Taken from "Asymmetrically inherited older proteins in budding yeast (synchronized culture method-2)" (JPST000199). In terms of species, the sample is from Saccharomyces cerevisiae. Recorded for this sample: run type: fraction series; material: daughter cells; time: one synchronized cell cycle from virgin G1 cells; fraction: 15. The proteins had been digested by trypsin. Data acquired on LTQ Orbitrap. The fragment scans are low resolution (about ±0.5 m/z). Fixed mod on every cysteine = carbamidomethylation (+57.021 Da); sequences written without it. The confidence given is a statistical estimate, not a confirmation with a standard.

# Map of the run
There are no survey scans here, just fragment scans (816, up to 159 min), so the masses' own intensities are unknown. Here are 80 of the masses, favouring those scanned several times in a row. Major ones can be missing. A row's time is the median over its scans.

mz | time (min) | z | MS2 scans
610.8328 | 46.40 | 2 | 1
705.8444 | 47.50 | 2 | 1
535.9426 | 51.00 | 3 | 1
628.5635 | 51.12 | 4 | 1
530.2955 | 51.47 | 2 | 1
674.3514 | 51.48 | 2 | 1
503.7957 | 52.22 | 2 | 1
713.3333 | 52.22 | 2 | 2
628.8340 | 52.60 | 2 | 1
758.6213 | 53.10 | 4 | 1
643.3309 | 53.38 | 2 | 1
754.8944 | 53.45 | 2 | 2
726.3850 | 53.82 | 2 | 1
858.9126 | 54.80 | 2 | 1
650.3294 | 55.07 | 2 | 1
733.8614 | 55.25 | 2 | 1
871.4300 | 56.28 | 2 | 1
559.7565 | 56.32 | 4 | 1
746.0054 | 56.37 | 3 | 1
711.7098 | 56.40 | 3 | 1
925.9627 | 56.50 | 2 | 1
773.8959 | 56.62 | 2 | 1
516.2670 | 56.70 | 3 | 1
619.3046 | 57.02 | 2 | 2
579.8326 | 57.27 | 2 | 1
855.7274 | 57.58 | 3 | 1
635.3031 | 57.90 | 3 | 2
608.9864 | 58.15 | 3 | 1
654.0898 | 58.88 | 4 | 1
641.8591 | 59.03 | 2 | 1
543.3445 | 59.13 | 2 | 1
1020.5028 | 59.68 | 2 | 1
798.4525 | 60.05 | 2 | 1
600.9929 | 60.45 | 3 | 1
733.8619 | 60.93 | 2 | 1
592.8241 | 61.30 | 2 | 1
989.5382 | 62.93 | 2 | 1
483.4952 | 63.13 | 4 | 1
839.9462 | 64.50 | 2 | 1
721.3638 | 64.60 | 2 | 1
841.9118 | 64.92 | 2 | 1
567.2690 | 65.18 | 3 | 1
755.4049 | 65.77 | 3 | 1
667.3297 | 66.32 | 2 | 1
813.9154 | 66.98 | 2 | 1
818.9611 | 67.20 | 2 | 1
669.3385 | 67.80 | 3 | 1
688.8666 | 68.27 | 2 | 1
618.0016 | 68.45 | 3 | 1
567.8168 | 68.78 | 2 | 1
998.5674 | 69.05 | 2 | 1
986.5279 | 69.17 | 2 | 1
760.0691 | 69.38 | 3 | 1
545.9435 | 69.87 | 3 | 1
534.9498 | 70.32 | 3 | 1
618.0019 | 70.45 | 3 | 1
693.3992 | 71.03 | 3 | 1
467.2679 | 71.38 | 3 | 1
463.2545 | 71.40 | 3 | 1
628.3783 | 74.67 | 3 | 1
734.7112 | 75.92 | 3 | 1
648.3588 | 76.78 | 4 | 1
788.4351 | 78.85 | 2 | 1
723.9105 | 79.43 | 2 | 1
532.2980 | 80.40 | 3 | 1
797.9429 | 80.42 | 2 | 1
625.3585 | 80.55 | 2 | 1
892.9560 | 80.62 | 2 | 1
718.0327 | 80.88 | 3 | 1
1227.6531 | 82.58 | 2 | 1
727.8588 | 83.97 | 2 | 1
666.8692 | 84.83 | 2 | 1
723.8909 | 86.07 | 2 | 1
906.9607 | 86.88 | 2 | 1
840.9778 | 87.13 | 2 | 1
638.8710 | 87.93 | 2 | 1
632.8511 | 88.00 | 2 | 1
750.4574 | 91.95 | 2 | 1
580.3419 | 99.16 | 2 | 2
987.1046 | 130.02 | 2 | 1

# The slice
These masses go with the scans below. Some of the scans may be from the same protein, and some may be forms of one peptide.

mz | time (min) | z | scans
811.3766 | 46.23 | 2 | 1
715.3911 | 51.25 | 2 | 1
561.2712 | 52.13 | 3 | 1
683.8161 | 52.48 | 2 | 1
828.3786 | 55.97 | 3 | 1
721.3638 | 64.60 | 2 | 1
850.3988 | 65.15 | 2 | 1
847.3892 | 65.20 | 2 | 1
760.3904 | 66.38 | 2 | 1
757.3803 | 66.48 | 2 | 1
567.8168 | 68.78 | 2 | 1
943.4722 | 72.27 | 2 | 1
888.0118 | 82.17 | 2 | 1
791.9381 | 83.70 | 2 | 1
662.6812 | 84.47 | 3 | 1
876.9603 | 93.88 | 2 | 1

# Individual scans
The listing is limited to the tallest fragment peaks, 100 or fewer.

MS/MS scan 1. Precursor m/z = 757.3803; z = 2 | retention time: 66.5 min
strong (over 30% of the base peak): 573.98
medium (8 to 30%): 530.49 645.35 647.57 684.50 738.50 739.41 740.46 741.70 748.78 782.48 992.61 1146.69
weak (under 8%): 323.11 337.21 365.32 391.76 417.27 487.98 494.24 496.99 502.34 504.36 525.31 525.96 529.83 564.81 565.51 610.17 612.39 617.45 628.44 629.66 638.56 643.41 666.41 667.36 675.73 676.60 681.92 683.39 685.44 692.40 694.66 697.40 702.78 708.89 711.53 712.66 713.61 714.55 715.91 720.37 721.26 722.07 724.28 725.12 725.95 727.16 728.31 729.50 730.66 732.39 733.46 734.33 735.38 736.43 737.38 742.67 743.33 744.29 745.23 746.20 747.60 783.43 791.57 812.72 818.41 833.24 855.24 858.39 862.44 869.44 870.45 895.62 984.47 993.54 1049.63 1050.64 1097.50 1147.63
Best candidate: YGFPGPIHDLQNR
Assignment confidence: 0.99
From: Mitochondrial nuclease (NUC1, P08466)
Peak identities: [(391.76, "y_6^2"), (525.31, "y_9^2"), (530.49, "y_4"), (573.98, "y_10^2"), (645.35, "y_5"), (647.57, "y_11^2"), (732.39, "b_7"), (748.78, "prec-H2O^2"), (782.48, "y_6"), (783.43, "y_6 iso1"), (869.44, "b_8"), (870.45, "b_8 iso1"), (895.62, "y_7"), (984.47, "b_9"), (992.61, "y_8"), (993.54, "y_8 iso1"), (1049.63, "y_9"), (1050.64, "y_9 iso1"), (1146.69, "y_10"), (1147.63, "y_10 iso1")]

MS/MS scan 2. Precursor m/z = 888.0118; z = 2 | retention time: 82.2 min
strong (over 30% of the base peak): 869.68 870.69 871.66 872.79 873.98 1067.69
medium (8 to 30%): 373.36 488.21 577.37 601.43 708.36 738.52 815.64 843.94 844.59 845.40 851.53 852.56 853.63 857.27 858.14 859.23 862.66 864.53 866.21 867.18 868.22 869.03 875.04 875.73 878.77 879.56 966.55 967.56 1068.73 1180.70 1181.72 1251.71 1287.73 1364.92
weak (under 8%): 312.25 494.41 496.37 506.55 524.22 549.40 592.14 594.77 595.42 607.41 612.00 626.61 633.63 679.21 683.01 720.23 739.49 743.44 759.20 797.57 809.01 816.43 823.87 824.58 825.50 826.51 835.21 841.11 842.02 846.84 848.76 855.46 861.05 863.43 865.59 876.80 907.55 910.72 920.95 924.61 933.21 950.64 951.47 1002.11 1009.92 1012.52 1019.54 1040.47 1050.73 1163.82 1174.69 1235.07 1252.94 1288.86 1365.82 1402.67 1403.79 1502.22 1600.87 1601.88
Best candidate: TPLVLAITNNHIDVVR
Assignment confidence: 0.99
From: Phosphate system positive regulatory protein PHO81 (PHO81, P17442)
Peak identities: [(312.25, "b_3"), (373.36, "y_3"), (488.21, "y_4"), (496.37, "a_5"), (577.37, "b_6-H2O"), (595.42, "b_6"), (601.43, "y_5"), (683.01, "y_12^2"), (738.52, "y_6"), (739.49, "y_6 iso1"), (852.56, "y_7"), (853.63, "y_7 iso1"), (966.55, "y_8"), (967.56, "y_8 iso1"), (1019.54, "b_10-H2O"), (1067.69, "y_9"), (1068.73, "y_9 iso1"), (1174.69, "b_11"), (1180.70, "y_10"), (1181.72, "y_10 iso1"), (1251.71, "y_11"), (1287.73, "b_12"), (1288.86, "b_12 iso1"), (1364.92, "y_12"), (1365.82, "y_12 iso1"), (1402.67, "b_13"), (1403.79, "b_13 iso1"), (1600.87, "b_15")]

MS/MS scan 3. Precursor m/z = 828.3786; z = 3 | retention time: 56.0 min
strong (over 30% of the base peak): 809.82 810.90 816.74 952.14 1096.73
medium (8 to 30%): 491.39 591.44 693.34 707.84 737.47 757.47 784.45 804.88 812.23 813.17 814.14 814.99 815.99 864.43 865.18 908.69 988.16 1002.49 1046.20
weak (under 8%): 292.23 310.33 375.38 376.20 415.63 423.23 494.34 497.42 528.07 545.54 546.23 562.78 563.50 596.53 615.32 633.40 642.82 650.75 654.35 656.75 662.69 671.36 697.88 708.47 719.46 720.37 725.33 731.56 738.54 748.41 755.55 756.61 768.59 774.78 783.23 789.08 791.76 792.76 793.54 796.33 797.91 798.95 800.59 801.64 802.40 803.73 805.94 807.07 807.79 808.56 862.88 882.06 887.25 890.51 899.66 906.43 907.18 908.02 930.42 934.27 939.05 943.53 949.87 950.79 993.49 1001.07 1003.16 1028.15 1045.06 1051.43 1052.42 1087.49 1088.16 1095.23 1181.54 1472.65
Best candidate: QYTSTSSSQVNLGMYHSDTNTR(+6)
Assignment confidence: 0.90
From: GTPase-activating protein BEM2/IPL2 (BEM2, P39960)
Peak identities: [(292.23, "b_2"), (497.42, "y_4"), (707.84, "y_12^2"), (737.47, "b_7-H2O"), (738.54, "b_7-H2O iso1"), (757.47, "y_13^2"), (865.18, "y_15^2"), (908.69, "y_16^2"), (952.14, "y_17^2"), (1002.49, "y_18^2"), (1046.20, "y_19^2"), (1051.43, "b_10-H2O"), (1096.73, "y_20^2")]

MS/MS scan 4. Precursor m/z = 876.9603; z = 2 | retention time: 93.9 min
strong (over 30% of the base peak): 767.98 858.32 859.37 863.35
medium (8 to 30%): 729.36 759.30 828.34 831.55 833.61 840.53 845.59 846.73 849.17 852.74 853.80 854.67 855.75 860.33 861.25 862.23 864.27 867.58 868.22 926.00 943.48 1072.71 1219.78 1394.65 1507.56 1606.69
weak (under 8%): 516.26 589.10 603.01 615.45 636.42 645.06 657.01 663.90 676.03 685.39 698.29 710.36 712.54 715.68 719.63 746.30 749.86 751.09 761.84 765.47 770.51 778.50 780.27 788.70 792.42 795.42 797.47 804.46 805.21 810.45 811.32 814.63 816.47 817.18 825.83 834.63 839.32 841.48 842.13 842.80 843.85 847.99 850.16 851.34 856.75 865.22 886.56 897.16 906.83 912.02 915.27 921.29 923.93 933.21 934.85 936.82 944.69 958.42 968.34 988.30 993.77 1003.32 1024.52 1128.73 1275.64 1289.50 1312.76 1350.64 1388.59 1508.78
Best candidate: MSPSMFETINHLIVK(+6)
Assignment confidence: 0.99
From: Post-transcriptional regulator MKT1 (MKT1, P40850)
Peak identities: [(516.26, "b_5-H2O"), (615.45, "y_5"), (729.36, "y_6"), (767.98, "y_13^2"), (810.45, "b_7"), (868.22, "prec-H2O^2"), (943.48, "y_8"), (1024.52, "b_9"), (1072.71, "y_9"), (1219.78, "y_10"), (1275.64, "b_11"), (1350.64, "y_11"), (1388.59, "b_12")]

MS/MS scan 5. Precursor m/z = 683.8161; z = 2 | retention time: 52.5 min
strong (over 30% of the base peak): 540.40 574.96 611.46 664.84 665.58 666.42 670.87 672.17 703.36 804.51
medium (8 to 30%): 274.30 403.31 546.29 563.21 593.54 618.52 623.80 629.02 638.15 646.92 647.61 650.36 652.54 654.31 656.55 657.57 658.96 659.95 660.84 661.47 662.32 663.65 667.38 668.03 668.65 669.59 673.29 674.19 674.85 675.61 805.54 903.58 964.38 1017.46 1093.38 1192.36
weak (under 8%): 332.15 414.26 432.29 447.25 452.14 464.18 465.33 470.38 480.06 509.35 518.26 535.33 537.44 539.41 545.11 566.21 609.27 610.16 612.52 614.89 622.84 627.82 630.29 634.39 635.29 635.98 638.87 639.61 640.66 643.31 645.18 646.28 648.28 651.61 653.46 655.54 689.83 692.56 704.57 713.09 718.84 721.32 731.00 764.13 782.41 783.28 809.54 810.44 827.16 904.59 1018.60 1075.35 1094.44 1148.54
Best candidate: MSMNVTYHEVR
Assignment confidence: 0.99
From: Translation initiation factor eIF2B subunit epsilon (GCD6, P32501)
Peak identities: [(274.30, "y_2"), (332.15, "b_3-H2O"), (403.31, "y_3"), (447.25, "b_4-NH3"), (464.18, "b_4"), (540.40, "y_4"), (546.29, "b_5-NH3"), (563.21, "b_5"), (574.96, "y_9^2"), (618.52, "y_10^2"), (674.85, "prec-H2O^2"), (703.36, "y_5"), (804.51, "y_6"), (805.54, "y_6 iso1"), (903.58, "y_7"), (904.59, "y_7 iso1"), (964.38, "b_8"), (1017.46, "y_8"), (1018.60, "y_8 iso1"), (1093.38, "b_9"), (1094.44, "b_9 iso1"), (1148.54, "y_9")]

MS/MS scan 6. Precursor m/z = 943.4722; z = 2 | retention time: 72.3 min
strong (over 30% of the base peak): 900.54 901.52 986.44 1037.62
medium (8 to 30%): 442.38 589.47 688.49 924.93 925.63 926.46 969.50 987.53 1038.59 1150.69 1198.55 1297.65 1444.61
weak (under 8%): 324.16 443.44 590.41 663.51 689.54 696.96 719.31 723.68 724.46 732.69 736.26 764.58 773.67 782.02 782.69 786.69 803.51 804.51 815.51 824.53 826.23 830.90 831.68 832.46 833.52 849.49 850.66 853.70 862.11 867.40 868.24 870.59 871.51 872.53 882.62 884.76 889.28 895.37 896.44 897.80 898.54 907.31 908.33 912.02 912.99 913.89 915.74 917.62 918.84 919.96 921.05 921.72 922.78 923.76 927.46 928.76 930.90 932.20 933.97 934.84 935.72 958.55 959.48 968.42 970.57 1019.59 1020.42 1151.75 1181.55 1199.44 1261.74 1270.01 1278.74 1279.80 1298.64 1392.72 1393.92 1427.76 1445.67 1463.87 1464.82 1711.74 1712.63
Best candidate: YCVANQLHPDVFPAVR
Assignment confidence: 0.99
From: Sphingosine-1-phosphate lyase (DPL1, Q05567)
Peak identities: [(442.38, "y_4"), (443.44, "y_4 iso1"), (589.47, "y_5"), (688.49, "y_6"), (689.54, "y_6 iso1"), (696.96, "y_12^2"), (719.31, "b_6-NH3"), (782.02, "y_14^2"), (803.51, "y_7"), (832.46, "b_7-NH3"), (833.52, "b_7-NH3 iso1"), (849.49, "b_7"), (850.66, "b_7 iso1"), (862.11, "y_15^2"), (882.62, "y_8-H2O"), (900.54, "y_8"), (901.52, "y_8 iso1"), (958.55, "a_8"), (969.50, "b_8-NH3"), (970.57, "b_8-NH3 iso1"), (986.44, "b_8"), (987.53, "b_8 iso1"), (1037.62, "y_9"), (1038.59, "y_9 iso1"), (1150.69, "y_10"), (1151.75, "y_10 iso1"), (1198.55, "b_10"), (1199.44, "b_10 iso1"), (1261.74, "y_11-NH3"), (1278.74, "y_11"), (1279.80, "y_11 iso1"), (1297.65, "b_11"), (1298.64, "b_11 iso1"), (1392.72, "y_12"), (1427.76, "b_12-NH3"), (1444.61, "b_12"), (1445.67, "b_12 iso1"), (1463.87, "y_13"), (1464.82, "y_13 iso1"), (1711.74, "b_15"), (1712.63, "b_15 iso1")]

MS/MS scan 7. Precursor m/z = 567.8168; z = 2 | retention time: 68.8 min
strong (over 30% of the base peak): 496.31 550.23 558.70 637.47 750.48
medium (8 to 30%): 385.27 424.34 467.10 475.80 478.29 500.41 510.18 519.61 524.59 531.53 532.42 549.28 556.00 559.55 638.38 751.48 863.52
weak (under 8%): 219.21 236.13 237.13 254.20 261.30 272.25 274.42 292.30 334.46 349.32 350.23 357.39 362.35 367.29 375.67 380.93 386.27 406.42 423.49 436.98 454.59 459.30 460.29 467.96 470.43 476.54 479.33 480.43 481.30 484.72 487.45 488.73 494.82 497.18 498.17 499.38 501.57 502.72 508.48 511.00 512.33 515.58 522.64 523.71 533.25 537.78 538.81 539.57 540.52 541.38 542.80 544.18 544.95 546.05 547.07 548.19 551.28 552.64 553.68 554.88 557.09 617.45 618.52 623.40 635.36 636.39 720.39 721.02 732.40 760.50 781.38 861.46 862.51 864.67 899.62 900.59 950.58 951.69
Best candidate: PSSILHDLPR
Assignment confidence: 0.99
From: Nucleolar protein NET1 (NET1, P47035)
Peak identities: [(385.27, "b_4 or y_3"), (475.80, "y_8^2"), (480.43, "b_5-H2O"), (481.30, "b_5-H2O iso1"), (500.41, "y_4"), (501.57, "y_4 iso1"), (519.61, "y_9^2"), (558.70, "prec-H2O^2"), (617.45, "b_6-H2O"), (635.36, "b_6"), (636.39, "b_6 iso1"), (637.47, "y_5"), (638.38, "y_5 iso1"), (750.48, "y_6"), (751.48, "y_6 iso1"), (863.52, "b_8 or y_7"), (950.58, "y_8"), (951.69, "y_8 iso1")]

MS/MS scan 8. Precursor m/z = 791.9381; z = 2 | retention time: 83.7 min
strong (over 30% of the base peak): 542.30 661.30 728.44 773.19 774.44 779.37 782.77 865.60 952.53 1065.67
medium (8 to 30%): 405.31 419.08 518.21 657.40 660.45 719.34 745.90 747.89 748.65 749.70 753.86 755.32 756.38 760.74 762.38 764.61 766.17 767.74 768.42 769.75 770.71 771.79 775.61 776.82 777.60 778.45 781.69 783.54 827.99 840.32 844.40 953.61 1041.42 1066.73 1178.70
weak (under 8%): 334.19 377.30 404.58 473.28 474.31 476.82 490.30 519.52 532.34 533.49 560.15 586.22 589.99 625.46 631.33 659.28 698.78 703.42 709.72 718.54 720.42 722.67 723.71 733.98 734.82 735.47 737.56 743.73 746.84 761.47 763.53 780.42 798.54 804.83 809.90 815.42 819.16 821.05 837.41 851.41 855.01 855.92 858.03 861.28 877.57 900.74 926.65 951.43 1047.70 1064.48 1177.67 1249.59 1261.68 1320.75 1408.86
Best candidate: YVAAIISHADTLFR(+6)
Assignment confidence: 0.99
From: Serine/threonine-protein phosphatase T (PPT1, P53043)
Peak identities: [(334.19, "b_3"), (377.30, "a_4"), (405.31, "b_4"), (490.30, "a_5"), (518.21, "b_5"), (542.30, "y_4"), (631.33, "b_6"), (657.40, "y_5"), (661.30, "y_12^2"), (718.54, "b_7"), (728.44, "y_6"), (782.77, "prec-H2O^2"), (837.41, "b_8-H2O"), (865.60, "y_7"), (926.65, "b_9"), (952.53, "y_8"), (953.61, "y_8 iso1"), (1041.42, "b_10"), (1047.70, "y_9-H2O"), (1065.67, "y_9"), (1066.73, "y_9 iso1"), (1178.70, "y_10"), (1249.59, "y_11"), (1320.75, "y_12")]

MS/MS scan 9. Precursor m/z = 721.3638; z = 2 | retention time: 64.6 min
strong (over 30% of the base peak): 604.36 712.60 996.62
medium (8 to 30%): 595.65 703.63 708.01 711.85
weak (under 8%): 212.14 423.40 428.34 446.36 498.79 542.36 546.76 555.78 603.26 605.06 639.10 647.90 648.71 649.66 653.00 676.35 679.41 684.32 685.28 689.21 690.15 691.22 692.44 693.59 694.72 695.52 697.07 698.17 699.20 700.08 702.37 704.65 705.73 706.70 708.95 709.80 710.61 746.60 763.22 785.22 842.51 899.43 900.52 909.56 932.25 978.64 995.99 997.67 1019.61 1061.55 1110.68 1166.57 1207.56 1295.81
Best candidate: RWDHISNAVESK
Assignment confidence: 0.65
Competing matches: something else (prob. 0.35)
From: Lysophospholipase 3 (PLB3, Q08108), if the peptide is right
Peak identities: [(595.65, "b_10-H2O^2 or b_4"), (708.01, "b_5"), (708.95, "b_5 iso1"), (712.60, "prec-H2O^2")]

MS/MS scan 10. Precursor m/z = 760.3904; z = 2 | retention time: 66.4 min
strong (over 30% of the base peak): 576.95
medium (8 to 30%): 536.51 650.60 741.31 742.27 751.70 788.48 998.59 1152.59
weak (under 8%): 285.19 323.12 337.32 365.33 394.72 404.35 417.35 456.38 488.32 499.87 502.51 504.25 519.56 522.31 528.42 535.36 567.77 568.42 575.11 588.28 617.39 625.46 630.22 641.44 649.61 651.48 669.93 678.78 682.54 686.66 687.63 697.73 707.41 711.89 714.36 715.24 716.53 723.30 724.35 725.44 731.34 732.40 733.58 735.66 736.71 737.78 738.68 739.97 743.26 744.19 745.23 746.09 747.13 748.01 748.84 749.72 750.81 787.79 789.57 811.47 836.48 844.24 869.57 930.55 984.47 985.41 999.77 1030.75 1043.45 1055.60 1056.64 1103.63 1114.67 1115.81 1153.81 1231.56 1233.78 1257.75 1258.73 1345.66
Compared with scan 1, the neutral mass is about 6.02 Da heavier. Shared peaks include that scan's b_7, b_8 and b_9. Shifted by that mass, divided by the ion's charge: that scan's y_4 to 536.51, y_6 to 788.48, y_6^2 to 394.72, y_8 to 998.59, y_9 to 1055.60.
Best candidate: YGFPGPIHDLQNR(+6)
Assignment confidence: 0.99
From: Mitochondrial nuclease (NUC1, P08466)
Peak identities: [(394.72, "y_6^2"), (499.87, "y_8^2"), (528.42, "y_9^2"), (536.51, "y_4"), (576.95, "y_10^2"), (650.60, "y_11^2"), (732.40, "b_7"), (733.58, "b_7 iso1"), (751.70, "prec-H2O^2"), (788.48, "y_6"), (789.57, "y_6 iso1"), (869.57, "b_8"), (984.47, "b_9"), (985.41, "b_9 iso1"), (998.59, "y_8"), (999.77, "y_8 iso1"), (1055.60, "y_9"), (1056.64, "y_9 iso1"), (1152.59, "y_10")]

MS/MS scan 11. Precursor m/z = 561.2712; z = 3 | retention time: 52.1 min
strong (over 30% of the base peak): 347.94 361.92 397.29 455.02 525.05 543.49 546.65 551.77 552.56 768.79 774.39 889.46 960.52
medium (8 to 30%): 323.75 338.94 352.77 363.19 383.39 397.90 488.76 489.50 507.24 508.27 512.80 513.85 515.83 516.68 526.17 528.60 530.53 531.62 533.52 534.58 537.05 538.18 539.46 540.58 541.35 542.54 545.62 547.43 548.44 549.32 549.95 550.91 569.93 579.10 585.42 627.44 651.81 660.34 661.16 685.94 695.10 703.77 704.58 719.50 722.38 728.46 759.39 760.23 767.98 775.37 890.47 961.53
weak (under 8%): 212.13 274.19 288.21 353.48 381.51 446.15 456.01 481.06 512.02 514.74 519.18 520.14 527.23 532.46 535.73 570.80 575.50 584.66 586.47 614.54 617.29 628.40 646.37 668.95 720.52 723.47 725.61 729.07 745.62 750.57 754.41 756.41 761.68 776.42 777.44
Best candidate: FPRPSHADFTYSEK
Assignment confidence: 0.99
From: Chorismate synthase ARO2 (ARO2, P28777)
Peak identities: [(361.92, "b_6^2"), (363.19, "y_3"), (397.29, "b_7^2"), (455.02, "b_8^2"), (508.27, "y_4-H2O"), (528.60, "b_9^2"), (549.32, "y_9^2"), (579.10, "b_10^2"), (585.42, "b_5"), (627.44, "y_5"), (628.40, "y_5 iso1"), (660.34, "b_11^2"), (703.77, "b_12^2"), (719.50, "y_12^2"), (722.38, "b_6"), (723.47, "b_6 iso1"), (756.41, "y_6-H2O"), (767.98, "y_13^2"), (768.79, "b_13^2"), (774.39, "y_6"), (775.37, "y_6 iso1"), (889.46, "y_7"), (890.47, "y_7 iso1"), (960.52, "y_8"), (961.53, "y_8 iso1")]

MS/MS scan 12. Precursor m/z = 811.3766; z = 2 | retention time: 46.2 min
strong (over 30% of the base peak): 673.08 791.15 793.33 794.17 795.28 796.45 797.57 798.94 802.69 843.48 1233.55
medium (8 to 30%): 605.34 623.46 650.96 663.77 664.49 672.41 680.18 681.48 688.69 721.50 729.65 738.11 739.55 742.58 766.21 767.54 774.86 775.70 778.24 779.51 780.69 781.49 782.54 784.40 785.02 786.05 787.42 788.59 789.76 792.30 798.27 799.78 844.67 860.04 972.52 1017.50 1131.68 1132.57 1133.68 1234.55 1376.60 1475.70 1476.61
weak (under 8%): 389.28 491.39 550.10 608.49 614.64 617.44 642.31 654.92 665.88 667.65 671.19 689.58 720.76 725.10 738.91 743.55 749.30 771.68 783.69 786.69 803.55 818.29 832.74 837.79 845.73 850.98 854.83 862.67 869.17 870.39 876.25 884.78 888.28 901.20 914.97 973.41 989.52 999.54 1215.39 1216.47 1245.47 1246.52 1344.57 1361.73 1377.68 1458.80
Best candidate: FIQTCETHNNMVK
Assignment confidence: 0.99
From: Carnitine O-acetyltransferase YAT2 (YAT2, P40017)
Peak identities: [(389.28, "b_3"), (491.39, "y_4"), (605.34, "y_5"), (617.44, "y_10^2"), (623.46, "b_10^2"), (681.48, "y_11^2"), (738.11, "y_12^2"), (779.51, "b_6"), (802.69, "prec-H2O^2"), (843.48, "y_7"), (844.67, "y_7 iso1"), (972.52, "y_8"), (973.41, "y_8 iso1"), (989.52, "a_8"), (999.54, "b_8-H2O"), (1017.50, "b_8"), (1131.68, "b_9"), (1132.57, "y_9"), (1133.68, "y_9 iso1"), (1216.47, "y_10-NH3"), (1233.55, "y_10"), (1234.55, "y_10 iso1"), (1245.47, "b_10"), (1246.52, "b_10 iso1"), (1344.57, "y_11-NH3"), (1361.73, "y_11"), (1376.60, "b_11"), (1377.68, "b_11 iso1"), (1475.70, "b_12"), (1476.61, "b_12 iso1")]

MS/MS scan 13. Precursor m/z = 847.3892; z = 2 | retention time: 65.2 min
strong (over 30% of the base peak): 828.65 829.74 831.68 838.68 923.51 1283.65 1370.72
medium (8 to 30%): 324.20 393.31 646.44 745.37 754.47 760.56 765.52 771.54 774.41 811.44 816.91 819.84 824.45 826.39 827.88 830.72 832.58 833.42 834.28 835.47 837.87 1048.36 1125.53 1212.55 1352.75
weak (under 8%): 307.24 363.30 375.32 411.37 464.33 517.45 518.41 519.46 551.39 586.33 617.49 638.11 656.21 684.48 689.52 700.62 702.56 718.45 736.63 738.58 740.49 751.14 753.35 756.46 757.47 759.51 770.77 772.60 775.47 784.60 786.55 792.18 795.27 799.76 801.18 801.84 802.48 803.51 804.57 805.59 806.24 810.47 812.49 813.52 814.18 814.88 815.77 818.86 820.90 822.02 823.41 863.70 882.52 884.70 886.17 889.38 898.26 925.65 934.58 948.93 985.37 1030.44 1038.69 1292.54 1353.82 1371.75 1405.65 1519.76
Best candidate: WHSASSDYNPFLNR
Assignment confidence: 0.99
From: Very-long-chain enoyl-CoA reductase (TSC13, Q99190)
Peak identities: [(324.20, "b_2"), (393.31, "b_3-H2O"), (464.33, "b_4-H2O"), (551.39, "b_5-H2O"), (646.44, "y_5"), (745.37, "y_13-H2O^2"), (753.35, "b_7-H2O"), (754.47, "y_13^2"), (760.56, "y_6 or b_13^2"), (838.68, "prec-H2O^2"), (923.51, "y_7"), (1030.44, "b_9-H2O"), (1038.69, "y_8"), (1048.36, "b_9"), (1125.53, "y_9"), (1212.55, "y_10"), (1283.65, "y_11"), (1292.54, "b_11"), (1352.75, "y_12-H2O"), (1353.82, "y_12-H2O iso1"), (1370.72, "y_12"), (1371.75, "y_12 iso1"), (1405.65, "b_12"), (1519.76, "b_13")]

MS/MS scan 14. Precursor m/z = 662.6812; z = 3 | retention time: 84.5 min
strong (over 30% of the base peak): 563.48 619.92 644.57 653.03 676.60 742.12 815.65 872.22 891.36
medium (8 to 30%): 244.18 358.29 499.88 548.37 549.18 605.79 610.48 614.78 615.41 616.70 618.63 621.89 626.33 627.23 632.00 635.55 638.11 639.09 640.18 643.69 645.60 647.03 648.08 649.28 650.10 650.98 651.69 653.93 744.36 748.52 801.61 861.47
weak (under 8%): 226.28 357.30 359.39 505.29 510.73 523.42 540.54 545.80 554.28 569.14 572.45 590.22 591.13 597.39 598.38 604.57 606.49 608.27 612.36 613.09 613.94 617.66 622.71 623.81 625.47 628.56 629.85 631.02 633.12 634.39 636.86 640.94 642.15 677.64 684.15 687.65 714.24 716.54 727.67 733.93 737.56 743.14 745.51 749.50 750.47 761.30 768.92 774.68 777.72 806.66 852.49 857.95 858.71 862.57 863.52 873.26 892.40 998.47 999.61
Best candidate: RQNSEEFPHIIMFIPK
Assignment confidence: 0.98
From: Sterol esterase 2 (YEH2, Q07950)
Peak identities: [(244.18, "y_2"), (357.30, "y_3"), (499.88, "y_8^2"), (548.37, "y_9^2"), (563.48, "b_9^2"), (615.41, "b_5"), (619.92, "b_10^2"), (621.89, "y_10^2"), (635.55, "y_5"), (676.60, "b_11^2"), (742.12, "b_12^2"), (744.36, "b_6"), (745.51, "b_6 iso1"), (748.52, "y_6"), (749.50, "y_6 iso1"), (815.65, "b_13^2"), (861.47, "y_7"), (862.57, "y_7 iso1"), (872.22, "b_14^2"), (891.36, "b_7"), (892.40, "b_7 iso1")]

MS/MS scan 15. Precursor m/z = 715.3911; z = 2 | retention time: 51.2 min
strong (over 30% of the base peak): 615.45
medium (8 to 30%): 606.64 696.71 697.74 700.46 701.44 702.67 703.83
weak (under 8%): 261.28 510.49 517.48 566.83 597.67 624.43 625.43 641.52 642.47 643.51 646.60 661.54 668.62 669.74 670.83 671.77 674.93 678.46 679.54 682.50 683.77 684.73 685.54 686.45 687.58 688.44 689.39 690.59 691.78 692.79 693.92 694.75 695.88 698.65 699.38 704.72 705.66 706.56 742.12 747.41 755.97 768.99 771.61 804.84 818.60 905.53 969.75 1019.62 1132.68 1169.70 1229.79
Best candidate: SIPINSATEHLNK(+6)
Assignment confidence: 0.99
From: Resistance to glucose repression protein 1 (REG1, Q00816)
Peak identities: [(606.64, "y_11-H2O^2"), (615.45, "y_11^2"), (747.41, "y_6"), (905.53, "y_8"), (1019.62, "y_9"), (1229.79, "y_11")]

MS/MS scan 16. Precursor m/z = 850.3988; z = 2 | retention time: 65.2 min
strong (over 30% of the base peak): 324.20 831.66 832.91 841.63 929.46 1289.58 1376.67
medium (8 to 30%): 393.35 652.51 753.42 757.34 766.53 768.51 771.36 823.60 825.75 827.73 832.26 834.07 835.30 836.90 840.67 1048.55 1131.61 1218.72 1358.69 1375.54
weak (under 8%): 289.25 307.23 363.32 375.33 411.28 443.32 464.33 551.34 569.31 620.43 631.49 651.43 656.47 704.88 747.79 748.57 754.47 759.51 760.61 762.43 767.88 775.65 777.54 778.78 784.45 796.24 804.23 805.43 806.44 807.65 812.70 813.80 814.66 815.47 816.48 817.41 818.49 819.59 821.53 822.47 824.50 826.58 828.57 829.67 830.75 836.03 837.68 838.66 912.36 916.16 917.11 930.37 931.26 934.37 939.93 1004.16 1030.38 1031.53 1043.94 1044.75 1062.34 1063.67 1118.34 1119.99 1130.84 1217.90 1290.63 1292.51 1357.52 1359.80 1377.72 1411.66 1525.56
Against scan 13, the neutral mass is about 6.02 Da heavier. Shared peaks include that scan's b_2, b_9 and b_11. Moved by the same mass: scan 13's y_5 to 652.51, y_7 to 929.46, y_9 to 1131.61, y_10 to 1218.72, y_11 to 1289.58.
Best candidate: WHSASSDYNPFLNR(+6)
Assignment confidence: 0.99
From: Very-long-chain enoyl-CoA reductase (TSC13, Q99190)
Peak identities: [(324.20, "b_2"), (393.35, "b_3-H2O"), (411.28, "b_3"), (464.33, "b_4-H2O"), (551.34, "b_5-H2O"), (569.31, "b_5"), (652.51, "y_5"), (656.47, "b_6"), (753.42, "b_7-H2O"), (757.34, "y_13^2"), (766.53, "y_6"), (771.36, "b_7"), (841.63, "prec-H2O^2"), (929.46, "y_7"), (930.37, "y_7 iso1"), (934.37, "b_8"), (1030.38, "b_9-H2O"), (1031.53, "b_9-NH3"), (1048.55, "b_9"), (1131.61, "y_9"), (1218.72, "y_10"), (1289.58, "y_11"), (1290.63, "y_11 iso1"), (1292.51, "b_11"), (1358.69, "y_12-H2O"), (1376.67, "y_12")]

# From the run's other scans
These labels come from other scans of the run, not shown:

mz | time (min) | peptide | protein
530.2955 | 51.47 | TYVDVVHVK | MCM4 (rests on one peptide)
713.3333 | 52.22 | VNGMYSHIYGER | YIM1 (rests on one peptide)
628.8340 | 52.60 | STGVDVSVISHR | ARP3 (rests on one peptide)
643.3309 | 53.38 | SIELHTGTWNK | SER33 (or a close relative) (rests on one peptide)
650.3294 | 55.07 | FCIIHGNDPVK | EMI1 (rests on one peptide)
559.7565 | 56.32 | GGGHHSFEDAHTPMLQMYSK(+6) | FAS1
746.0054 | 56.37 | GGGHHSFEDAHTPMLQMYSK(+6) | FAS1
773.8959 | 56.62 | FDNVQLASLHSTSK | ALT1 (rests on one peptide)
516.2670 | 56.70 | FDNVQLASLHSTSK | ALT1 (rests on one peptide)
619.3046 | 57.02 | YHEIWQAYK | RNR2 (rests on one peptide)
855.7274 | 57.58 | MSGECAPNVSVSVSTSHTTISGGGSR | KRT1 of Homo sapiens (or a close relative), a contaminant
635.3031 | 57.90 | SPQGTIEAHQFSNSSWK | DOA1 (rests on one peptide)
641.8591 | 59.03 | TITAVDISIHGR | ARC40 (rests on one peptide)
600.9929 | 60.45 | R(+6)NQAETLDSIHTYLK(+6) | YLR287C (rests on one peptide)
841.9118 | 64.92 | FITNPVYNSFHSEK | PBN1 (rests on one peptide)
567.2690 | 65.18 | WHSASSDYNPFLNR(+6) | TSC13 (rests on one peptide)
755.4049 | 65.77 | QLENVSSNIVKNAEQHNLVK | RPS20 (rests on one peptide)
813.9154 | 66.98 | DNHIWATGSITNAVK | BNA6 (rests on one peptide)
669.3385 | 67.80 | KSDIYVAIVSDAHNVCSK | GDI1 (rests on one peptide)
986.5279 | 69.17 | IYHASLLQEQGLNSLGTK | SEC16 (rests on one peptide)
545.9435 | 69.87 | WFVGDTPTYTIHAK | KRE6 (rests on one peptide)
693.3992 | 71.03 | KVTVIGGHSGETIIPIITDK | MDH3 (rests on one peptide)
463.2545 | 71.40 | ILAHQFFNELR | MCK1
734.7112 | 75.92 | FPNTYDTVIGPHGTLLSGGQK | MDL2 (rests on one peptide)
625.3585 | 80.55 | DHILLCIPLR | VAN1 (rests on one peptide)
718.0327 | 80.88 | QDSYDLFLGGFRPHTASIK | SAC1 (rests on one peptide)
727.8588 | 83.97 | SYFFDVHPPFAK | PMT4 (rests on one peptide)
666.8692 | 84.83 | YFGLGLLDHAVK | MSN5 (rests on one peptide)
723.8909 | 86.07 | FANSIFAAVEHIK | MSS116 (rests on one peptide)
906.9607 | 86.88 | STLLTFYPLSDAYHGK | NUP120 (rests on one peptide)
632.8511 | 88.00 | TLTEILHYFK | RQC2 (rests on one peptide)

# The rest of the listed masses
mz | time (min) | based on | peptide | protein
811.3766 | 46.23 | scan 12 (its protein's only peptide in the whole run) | FIQTCETHNNMVK | YAT2 (rests on one peptide)
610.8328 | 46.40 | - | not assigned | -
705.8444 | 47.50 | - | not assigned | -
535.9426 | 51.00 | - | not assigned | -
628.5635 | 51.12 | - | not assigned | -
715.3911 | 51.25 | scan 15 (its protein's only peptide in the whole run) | SIPINSATEHLNK(+6) | REG1 (rests on one peptide)
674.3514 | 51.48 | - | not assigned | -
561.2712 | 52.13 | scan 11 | FPRPSHADFTYSEK | ARO2
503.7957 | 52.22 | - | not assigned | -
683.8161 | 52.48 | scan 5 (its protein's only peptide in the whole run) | MSMNVTYHEVR | GCD6 (rests on one peptide)
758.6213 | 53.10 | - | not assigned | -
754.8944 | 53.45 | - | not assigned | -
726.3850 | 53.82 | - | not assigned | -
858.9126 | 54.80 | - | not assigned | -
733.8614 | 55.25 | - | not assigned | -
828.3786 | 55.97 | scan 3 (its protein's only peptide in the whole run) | QYTSTSSSQVNLGMYHSDTNTR(+6) | BEM2 (rests on one peptide)
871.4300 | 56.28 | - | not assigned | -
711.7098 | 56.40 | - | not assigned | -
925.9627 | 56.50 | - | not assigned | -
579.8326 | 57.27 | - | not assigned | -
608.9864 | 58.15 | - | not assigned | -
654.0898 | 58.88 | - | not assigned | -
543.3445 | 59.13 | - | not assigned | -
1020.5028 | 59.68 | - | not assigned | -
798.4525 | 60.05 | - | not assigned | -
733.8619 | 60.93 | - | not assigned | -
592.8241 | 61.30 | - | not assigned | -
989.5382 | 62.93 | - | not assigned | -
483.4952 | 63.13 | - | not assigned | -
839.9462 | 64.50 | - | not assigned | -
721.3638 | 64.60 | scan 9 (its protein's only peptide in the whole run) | RWDHISNAVESK (uncertain) | PLB3, if the peptide is right (rests on one peptide)
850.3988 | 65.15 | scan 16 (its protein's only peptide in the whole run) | WHSASSDYNPFLNR(+6) | TSC13 (rests on one peptide)
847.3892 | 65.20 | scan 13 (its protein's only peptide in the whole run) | WHSASSDYNPFLNR | TSC13 (rests on one peptide)
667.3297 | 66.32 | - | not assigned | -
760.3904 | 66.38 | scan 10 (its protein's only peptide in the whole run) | YGFPGPIHDLQNR(+6) | NUC1 (rests on one peptide)
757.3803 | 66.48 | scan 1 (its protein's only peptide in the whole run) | YGFPGPIHDLQNR | NUC1 (rests on one peptide)
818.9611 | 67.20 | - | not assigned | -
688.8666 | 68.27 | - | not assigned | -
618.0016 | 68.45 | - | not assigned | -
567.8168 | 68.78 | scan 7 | PSSILHDLPR | NET1
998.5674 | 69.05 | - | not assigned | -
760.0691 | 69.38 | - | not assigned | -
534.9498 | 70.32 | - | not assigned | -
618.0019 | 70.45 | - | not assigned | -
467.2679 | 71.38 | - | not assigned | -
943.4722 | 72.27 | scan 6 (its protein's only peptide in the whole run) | YCVANQLHPDVFPAVR | DPL1 (rests on one peptide)
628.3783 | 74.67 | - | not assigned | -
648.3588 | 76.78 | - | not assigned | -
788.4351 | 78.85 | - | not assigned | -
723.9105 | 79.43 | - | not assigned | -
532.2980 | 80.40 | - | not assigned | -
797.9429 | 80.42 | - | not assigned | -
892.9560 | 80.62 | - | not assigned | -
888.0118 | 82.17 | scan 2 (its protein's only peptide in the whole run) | TPLVLAITNNHIDVVR | PHO81 (rests on one peptide)
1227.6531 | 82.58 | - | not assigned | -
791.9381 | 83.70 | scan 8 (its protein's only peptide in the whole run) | YVAAIISHADTLFR(+6) | PPT1 (rests on one peptide)
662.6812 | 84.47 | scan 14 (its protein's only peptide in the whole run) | RQNSEEFPHIIMFIPK | YEH2 (rests on one peptide)
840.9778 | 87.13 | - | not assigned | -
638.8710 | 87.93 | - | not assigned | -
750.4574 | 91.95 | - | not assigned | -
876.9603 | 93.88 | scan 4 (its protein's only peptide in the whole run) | MSPSMFETINHLIVK(+6) | MKT1 (rests on one peptide)
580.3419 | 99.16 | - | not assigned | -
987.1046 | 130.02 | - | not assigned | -